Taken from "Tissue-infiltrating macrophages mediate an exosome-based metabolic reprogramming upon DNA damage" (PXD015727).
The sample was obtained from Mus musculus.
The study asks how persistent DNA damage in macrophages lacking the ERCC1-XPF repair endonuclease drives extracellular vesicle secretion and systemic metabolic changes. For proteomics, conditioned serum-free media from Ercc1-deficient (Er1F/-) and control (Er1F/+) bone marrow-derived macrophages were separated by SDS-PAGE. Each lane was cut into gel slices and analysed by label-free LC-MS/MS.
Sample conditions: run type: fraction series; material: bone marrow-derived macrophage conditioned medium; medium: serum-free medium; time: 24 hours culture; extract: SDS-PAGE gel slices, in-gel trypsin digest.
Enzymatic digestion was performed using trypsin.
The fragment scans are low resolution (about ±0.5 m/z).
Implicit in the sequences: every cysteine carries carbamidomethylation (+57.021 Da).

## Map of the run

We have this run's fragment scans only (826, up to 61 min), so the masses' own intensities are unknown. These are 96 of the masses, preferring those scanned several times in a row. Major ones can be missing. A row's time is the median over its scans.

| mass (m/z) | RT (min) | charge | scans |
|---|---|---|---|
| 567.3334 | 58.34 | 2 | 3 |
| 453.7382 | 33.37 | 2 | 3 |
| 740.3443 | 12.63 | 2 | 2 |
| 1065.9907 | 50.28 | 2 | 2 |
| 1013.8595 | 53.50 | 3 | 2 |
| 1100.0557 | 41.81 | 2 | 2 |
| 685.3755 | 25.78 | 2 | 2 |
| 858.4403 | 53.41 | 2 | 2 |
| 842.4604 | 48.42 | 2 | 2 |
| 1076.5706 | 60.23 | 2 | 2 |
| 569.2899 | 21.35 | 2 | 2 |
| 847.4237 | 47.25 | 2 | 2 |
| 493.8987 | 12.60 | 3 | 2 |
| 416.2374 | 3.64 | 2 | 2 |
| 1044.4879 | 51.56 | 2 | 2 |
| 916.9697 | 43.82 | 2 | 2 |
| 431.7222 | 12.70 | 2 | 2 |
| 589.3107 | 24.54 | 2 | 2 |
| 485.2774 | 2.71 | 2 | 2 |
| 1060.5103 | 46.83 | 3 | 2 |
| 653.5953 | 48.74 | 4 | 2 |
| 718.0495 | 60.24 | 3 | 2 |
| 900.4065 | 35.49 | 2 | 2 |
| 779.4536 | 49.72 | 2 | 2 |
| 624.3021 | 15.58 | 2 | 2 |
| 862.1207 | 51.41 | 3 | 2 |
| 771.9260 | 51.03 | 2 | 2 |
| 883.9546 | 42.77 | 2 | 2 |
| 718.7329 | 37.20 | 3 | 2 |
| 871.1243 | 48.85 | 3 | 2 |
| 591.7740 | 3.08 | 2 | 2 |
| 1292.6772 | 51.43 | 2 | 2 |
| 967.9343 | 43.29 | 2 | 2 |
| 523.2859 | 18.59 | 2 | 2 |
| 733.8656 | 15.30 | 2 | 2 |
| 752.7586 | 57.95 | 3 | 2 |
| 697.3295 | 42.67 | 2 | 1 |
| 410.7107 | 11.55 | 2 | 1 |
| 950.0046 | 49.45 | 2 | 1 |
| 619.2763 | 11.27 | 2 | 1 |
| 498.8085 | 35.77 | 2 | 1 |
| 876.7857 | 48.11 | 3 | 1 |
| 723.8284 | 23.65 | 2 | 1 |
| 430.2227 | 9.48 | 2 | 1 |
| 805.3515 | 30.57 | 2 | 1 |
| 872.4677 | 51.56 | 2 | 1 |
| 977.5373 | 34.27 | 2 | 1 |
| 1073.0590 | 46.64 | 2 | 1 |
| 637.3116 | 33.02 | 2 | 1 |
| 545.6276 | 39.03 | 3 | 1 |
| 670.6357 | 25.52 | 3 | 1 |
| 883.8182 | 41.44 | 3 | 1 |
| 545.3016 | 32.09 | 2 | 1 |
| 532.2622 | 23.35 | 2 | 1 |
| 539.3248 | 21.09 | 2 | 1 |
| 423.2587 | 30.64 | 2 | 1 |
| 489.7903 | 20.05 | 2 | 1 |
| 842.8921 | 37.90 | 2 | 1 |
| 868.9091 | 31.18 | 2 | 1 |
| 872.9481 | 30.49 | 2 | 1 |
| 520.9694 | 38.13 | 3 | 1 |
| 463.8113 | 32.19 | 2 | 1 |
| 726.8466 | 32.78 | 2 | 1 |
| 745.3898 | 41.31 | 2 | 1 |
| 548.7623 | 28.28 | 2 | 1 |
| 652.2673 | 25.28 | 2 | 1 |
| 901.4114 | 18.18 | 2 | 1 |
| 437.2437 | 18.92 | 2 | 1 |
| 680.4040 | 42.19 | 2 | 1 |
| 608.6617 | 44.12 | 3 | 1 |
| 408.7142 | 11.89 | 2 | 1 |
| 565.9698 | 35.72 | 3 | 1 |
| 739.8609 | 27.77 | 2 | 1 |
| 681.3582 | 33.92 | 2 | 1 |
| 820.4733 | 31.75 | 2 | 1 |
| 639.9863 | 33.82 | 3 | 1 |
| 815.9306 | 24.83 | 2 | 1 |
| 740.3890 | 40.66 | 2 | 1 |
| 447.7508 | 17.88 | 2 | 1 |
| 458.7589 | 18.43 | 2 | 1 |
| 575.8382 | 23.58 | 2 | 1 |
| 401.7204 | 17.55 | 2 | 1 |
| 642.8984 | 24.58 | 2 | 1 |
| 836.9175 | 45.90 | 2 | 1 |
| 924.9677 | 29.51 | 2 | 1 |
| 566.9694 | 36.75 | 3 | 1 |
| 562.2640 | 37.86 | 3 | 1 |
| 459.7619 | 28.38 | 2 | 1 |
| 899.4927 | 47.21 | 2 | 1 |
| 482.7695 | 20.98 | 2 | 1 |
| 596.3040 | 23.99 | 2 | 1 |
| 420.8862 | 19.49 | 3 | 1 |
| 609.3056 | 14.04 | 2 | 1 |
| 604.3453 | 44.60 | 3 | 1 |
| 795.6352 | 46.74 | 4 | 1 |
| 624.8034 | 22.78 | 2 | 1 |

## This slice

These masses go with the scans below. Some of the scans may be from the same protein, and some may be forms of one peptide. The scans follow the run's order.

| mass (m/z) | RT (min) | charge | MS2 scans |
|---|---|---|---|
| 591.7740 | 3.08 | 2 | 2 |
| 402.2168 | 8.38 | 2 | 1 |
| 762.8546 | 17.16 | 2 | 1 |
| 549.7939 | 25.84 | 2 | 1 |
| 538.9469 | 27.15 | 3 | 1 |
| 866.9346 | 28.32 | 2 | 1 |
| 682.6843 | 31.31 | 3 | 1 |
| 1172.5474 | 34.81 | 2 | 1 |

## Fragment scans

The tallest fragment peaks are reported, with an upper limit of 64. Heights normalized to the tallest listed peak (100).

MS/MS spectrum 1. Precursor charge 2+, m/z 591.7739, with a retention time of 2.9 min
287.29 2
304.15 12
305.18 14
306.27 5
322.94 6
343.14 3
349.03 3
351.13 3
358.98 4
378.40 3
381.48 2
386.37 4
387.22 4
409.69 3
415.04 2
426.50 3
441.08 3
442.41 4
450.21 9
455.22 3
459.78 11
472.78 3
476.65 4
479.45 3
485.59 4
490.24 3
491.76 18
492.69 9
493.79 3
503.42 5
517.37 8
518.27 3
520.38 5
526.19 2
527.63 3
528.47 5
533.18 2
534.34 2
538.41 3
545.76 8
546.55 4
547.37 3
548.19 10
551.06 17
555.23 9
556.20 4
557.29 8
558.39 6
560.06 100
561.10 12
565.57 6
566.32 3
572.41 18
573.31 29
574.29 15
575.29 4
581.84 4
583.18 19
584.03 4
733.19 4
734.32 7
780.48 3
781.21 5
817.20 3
Peak identities: y2-H2O = 304.15; y2-NH3 = 305.18; y3 = 450.21; b5 = 490.24; y8^2 = 491.76; y4-NH3 = 548.19; b7 = 733.19
Suggested sequence: AETTSQDKM(ox)R - good, 90%
Source protein: Apoptosis-associated speck-like protein containing a CARD (Pycard, Q9EPB4)

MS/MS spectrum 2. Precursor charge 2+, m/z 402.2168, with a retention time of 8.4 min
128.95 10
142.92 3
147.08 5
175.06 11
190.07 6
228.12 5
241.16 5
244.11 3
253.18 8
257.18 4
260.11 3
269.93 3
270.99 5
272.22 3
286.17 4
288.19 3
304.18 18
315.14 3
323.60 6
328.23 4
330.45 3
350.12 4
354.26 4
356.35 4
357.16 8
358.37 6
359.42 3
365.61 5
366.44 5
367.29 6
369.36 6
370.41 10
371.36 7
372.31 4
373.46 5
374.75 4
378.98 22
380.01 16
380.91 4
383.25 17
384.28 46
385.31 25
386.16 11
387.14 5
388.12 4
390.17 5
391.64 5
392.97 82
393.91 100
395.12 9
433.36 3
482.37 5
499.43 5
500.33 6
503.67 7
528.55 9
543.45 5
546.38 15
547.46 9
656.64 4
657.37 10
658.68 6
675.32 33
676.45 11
Peak identities: none
Suggested sequence: not identified

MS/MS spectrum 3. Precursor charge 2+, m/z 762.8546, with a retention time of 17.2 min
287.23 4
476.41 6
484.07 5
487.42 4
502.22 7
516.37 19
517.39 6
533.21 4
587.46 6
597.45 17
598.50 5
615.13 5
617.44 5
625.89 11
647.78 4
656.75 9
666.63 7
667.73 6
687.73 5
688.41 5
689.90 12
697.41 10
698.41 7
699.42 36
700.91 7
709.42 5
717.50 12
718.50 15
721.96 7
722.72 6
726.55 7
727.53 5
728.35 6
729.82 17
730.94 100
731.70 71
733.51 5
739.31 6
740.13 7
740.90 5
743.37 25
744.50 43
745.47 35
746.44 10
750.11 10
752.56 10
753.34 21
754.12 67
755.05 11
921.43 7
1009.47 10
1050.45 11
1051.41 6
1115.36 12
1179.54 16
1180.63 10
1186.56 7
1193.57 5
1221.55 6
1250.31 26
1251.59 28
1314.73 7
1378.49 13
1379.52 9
Peak identities: b2-NH3 = 287.23; b4 = 516.37; b4+i = 517.39; y5-NH3 = 587.46; b10^2 = 625.89; y6 = 733.51; precursor-H2O^2 = 754.12; b7 = 921.43; y8 = 1009.47; b8 = 1050.45; b8+i = 1051.41; b9 = 1179.54; b9+i = 1180.63; y10 = 1221.55; b10 = 1250.31; b11 = 1378.49; b11+i = 1379.52
Suggested sequence: FRPDM(ox)EEEEAKK - firm, 99%
Source protein: Proteasome subunit beta type-7 (Psmb7, P70195)

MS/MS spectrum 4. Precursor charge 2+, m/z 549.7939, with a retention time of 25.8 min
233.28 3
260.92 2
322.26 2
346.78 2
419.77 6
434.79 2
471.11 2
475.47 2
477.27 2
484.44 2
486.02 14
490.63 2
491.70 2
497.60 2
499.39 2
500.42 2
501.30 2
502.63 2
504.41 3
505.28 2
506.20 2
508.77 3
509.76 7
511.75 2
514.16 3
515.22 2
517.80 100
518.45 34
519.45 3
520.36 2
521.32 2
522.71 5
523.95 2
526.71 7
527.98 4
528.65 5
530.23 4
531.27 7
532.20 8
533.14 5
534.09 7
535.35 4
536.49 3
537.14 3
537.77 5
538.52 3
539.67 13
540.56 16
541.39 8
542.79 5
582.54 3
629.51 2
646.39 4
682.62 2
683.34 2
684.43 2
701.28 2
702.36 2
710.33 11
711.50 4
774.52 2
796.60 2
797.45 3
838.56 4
Peak identities: a2 = 233.28; y2 = 322.26; precursor-H2O^2 = 540.56; b5-H2O = 646.39; y5 = 710.33; y5+i = 711.50; y6 = 838.56
Suggested sequence: M(ox)LKQM(ox)LFR - good, 90%
Source protein: Proteasome subunit beta type-7 (Psmb7, P70195)

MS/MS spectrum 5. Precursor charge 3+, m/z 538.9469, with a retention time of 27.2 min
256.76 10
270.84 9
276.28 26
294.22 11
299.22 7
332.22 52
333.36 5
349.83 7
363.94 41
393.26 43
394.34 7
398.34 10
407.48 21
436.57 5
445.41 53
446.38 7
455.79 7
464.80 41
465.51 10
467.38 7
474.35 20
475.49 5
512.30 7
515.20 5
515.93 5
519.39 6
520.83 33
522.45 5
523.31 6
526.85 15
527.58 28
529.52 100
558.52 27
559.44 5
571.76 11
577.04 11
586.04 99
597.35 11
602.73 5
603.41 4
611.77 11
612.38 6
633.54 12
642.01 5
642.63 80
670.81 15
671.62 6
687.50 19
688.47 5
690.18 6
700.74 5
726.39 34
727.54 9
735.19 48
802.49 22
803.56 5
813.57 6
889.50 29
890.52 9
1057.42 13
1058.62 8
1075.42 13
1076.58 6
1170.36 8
Peak identities: b4^2 = 270.84; b2-H2O = 276.28; b2 = 294.22; b5^2 = 299.22; y3 = 332.22; b6^2 = 363.94; b3 = 393.26; b3+i = 394.34; b7-H2O^2 = 398.34; b7^2 = 407.48; y8^2 or y4 = 445.41; b8-H2O^2 = 455.79; b8^2 = 464.80; a4 = 512.30; b4-NH3 = 523.31; b9^2 = 529.52; y5 = 558.52; y5+i = 559.44; b10-H2O^2 = 577.04; b10^2 = 586.04; b5 = 597.35; y11^2 = 611.77; b11-H2O^2 = 633.54; b11^2 = 642.63; b12^2 = 670.81; y6 = 687.50; y6+i = 688.47; b6 = 726.39; b6+i = 727.54; b13^2 = 735.19; y7 = 802.49; y7+i = 803.56; b7 = 813.57; y8 = 889.50; y8+i = 890.52; b9 = 1057.42; b9+i = 1058.62; y10 = 1075.42; y10+i = 1076.58
Suggested sequence: RHVFGESDELIGQK - firm, 99%
Source protein: Triosephosphate isomerase (Tpi1, P17751)

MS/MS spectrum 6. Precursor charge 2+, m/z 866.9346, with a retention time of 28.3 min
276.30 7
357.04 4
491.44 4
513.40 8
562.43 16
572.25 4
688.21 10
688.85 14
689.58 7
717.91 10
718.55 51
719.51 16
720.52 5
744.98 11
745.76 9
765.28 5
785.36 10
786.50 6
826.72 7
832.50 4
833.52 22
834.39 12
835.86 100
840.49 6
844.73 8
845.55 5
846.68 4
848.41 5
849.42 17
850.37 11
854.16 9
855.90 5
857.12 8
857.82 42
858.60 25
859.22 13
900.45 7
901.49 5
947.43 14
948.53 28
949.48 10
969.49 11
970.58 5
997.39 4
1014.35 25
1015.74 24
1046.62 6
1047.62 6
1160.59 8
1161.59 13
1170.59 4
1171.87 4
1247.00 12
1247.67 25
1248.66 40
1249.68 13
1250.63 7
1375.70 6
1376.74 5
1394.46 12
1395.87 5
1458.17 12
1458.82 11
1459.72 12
Peak identities: y2 = 276.30; y4 = 491.44; y5 = 562.43; y13^2 = 688.85; y7 = 718.55; y7+i = 719.51; y8 = 833.52; y8+i = 834.39; precursor-H2O^2 = 857.82; b8 = 900.45; y9 = 948.53; y9+i = 949.48; b9 = 1015.74; y11 = 1161.59; b11 = 1171.87; y12 = 1248.66; y12+i = 1249.68
Suggested sequence: GWLKSNVN(deam)DGVAQSTR - tentative, 55%; or GWLKSN(deam)VNDGVAQSTR - speculative, 35%; or GWLKSNVNDGVAQSTR via the M+1 peak - speculative, 5%
Source protein: Triosephosphate isomerase (Tpi1, P17751)

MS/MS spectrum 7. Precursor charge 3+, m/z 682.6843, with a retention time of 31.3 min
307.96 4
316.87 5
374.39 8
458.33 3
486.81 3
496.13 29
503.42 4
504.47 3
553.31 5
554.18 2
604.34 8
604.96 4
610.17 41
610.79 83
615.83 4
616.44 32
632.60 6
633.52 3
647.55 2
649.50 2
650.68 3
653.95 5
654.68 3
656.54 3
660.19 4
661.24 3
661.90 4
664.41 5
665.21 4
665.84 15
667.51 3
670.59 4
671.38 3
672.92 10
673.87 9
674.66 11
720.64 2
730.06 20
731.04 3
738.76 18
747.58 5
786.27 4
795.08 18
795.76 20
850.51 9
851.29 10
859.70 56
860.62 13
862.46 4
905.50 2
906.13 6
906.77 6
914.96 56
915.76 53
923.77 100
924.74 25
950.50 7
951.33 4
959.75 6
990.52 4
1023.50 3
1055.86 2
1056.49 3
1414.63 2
Peak identities: y5^2 = 316.87; y6^2 = 374.39; b4 = 458.33; y8^2 = 496.13; y4 = 503.42; y10^2 = 610.17; y15^3 = 616.44; y11^2 = 674.66; y12^2 = 738.76; y6 = 747.58; y13^2 = 795.08; y14-H2O^2 = 850.51; y14^2 = 859.70; y7 = 862.46; y15^2 = 923.77; b16^2 = 950.50; y8 = 990.52; b9 = 1056.49; b12 = 1414.63
Suggested sequence: SIQEIQELDKDDESLRK - firm, 99%
Source protein: Rho GDP-dissociation inhibitor 1 (Arhgdia, Q99PT1)

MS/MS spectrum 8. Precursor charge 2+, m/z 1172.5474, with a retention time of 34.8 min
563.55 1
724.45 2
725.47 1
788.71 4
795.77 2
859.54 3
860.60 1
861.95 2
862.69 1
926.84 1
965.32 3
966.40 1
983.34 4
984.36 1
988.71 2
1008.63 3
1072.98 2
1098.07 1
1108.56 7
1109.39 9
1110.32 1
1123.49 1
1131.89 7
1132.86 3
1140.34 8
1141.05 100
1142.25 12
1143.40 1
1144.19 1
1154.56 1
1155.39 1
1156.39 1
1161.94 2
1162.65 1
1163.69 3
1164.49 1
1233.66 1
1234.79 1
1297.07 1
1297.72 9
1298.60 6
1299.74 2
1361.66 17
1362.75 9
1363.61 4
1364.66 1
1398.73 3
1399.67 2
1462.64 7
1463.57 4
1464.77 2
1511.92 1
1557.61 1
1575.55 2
Peak identities: y8 = 859.54; y8+i = 860.60; b8-H2O = 965.32; b8-H2O+i = 966.40; b8 = 983.34; b8+i = 984.36; precursor-H2O^2 = 1163.69; y12 = 1361.66; y12+i = 1362.75; y13 = 1462.64; y13+i = 1463.57
Suggested sequence: AEEYEFLTPM(ox)EEAPKGM(ox)LAR - good, 90%
Source protein: Rho GDP-dissociation inhibitor 1 (Arhgdia, Q99PT1)

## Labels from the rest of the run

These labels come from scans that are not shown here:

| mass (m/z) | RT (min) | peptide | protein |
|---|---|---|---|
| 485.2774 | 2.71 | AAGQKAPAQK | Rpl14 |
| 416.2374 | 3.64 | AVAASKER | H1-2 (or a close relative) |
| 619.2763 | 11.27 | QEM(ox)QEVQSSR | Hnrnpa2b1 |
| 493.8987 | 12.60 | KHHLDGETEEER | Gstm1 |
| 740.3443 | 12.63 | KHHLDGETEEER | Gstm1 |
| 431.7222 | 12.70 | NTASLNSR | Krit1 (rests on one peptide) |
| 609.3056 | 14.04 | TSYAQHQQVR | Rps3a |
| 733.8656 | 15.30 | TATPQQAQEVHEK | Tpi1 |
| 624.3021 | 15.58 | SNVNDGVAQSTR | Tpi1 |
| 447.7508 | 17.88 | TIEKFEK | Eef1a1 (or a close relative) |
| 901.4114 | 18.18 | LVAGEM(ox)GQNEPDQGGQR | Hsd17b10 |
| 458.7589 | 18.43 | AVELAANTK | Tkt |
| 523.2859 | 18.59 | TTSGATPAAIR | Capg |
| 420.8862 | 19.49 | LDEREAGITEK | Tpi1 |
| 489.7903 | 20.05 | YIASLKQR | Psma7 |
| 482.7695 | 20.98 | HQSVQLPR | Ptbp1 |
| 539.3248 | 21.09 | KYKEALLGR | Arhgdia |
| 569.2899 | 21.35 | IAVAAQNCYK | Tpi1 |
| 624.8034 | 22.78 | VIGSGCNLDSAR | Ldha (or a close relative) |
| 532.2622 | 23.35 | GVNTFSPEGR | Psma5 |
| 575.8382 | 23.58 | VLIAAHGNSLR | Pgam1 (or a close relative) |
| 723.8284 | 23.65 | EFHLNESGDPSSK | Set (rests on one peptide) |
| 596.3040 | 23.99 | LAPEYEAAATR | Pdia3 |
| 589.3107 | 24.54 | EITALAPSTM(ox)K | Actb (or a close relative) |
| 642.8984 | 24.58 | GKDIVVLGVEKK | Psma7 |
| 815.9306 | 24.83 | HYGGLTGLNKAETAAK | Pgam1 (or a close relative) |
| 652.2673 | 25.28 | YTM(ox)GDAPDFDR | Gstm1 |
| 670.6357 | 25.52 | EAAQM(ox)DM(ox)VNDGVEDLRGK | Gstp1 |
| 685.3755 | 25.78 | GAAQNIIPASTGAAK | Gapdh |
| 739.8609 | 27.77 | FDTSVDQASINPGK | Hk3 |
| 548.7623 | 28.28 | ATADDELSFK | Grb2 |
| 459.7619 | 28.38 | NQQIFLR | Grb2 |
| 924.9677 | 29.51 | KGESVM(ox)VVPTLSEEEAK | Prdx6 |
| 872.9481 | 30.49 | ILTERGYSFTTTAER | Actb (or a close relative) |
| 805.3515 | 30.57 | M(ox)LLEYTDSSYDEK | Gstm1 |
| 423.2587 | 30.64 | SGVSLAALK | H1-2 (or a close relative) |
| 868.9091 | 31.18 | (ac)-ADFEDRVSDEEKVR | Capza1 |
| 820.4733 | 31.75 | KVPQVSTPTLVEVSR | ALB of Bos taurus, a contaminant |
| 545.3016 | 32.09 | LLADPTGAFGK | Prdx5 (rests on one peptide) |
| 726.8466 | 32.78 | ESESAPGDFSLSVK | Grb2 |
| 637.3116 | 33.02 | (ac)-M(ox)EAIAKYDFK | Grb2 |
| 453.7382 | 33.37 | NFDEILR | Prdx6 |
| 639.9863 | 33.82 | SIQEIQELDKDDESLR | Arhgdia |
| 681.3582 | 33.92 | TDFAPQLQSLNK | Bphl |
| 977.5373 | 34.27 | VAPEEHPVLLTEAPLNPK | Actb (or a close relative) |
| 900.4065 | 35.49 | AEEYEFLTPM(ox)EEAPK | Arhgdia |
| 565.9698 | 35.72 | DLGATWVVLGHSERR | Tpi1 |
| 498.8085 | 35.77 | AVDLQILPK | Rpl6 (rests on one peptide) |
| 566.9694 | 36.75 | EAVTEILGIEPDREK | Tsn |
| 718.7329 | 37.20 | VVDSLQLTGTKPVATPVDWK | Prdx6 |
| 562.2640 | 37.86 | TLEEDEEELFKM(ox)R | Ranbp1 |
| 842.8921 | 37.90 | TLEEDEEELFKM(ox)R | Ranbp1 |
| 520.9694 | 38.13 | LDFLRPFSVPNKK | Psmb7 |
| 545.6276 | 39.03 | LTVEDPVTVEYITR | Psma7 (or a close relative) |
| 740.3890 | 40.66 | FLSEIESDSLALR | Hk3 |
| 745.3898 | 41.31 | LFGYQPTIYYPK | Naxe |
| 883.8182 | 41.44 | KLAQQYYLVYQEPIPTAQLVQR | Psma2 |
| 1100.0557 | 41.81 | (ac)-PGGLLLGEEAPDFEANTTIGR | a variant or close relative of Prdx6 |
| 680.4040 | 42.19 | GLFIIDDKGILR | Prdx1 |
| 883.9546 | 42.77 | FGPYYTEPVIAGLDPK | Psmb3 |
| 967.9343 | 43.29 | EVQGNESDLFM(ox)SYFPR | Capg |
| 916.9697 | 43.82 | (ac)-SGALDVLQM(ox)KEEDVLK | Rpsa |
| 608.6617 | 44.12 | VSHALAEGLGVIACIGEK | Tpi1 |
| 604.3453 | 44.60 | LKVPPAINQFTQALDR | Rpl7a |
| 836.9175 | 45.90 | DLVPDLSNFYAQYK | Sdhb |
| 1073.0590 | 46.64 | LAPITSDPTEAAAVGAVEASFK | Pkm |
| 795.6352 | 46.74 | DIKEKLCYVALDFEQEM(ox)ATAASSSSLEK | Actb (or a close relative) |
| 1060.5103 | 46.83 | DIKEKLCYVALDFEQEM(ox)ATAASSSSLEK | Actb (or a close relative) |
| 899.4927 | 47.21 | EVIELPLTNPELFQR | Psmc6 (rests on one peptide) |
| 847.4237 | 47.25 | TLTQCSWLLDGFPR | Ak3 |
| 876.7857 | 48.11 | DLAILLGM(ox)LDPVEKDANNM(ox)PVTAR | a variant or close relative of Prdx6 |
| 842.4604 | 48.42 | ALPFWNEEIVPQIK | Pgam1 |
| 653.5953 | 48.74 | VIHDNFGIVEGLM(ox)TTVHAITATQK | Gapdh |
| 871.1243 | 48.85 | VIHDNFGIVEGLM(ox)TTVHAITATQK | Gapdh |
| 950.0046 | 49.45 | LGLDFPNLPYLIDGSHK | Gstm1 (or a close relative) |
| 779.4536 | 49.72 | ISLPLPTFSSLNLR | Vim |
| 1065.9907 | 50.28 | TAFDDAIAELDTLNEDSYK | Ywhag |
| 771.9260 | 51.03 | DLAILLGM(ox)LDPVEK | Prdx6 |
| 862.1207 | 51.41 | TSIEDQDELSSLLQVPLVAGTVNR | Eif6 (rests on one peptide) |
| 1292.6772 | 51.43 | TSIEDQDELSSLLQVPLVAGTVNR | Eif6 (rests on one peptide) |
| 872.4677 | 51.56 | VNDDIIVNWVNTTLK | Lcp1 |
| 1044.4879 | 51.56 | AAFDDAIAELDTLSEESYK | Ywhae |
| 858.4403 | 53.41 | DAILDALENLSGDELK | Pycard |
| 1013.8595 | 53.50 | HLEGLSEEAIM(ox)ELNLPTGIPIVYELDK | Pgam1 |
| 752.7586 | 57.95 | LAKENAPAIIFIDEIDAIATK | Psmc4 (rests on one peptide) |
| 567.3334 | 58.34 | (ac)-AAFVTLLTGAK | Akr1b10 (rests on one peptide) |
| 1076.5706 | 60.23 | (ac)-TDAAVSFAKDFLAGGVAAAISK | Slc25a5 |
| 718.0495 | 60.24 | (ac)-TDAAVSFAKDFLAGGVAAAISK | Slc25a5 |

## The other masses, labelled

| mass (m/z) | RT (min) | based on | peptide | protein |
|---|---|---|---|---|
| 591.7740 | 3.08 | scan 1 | AETTSQDKM(ox)R | Pycard |
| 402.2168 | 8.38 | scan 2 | unassigned | - |
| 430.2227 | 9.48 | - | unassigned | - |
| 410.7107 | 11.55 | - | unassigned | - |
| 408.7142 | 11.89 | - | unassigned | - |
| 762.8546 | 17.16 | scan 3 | FRPDM(ox)EEEEAKK | Psmb7 |
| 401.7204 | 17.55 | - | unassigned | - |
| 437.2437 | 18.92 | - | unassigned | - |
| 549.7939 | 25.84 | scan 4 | M(ox)LKQM(ox)LFR | Psmb7 |
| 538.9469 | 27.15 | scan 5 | RHVFGESDELIGQK | Tpi1 |
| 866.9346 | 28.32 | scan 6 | GWLKSNVN(deam)DGVAQSTR (modification uncertain) | Tpi1 |
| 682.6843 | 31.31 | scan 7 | SIQEIQELDKDDESLRK | Arhgdia |
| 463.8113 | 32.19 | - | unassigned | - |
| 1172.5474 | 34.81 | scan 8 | AEEYEFLTPM(ox)EEAPKGM(ox)LAR | Arhgdia |
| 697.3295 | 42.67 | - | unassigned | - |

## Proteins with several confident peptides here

- Scans 3 and 4: 2 peptides of Proteasome subunit beta type-7 (Psmb7, P70195). These scans cover residues 125-132 and 185-196 of its 277 residues.
- Scans 5 and 6: 2 peptides of Triosephosphate isomerase (Tpi1, P17751). These scans cover residues 100-113 and 191-206 of its 249 residues.
- Scans 7 and 8: 2 peptides of Rho GDP-dissociation inhibitor 1 (Arhgdia, Q99PT1). These scans cover residues 34-50 and 153-172 of its 204 residues.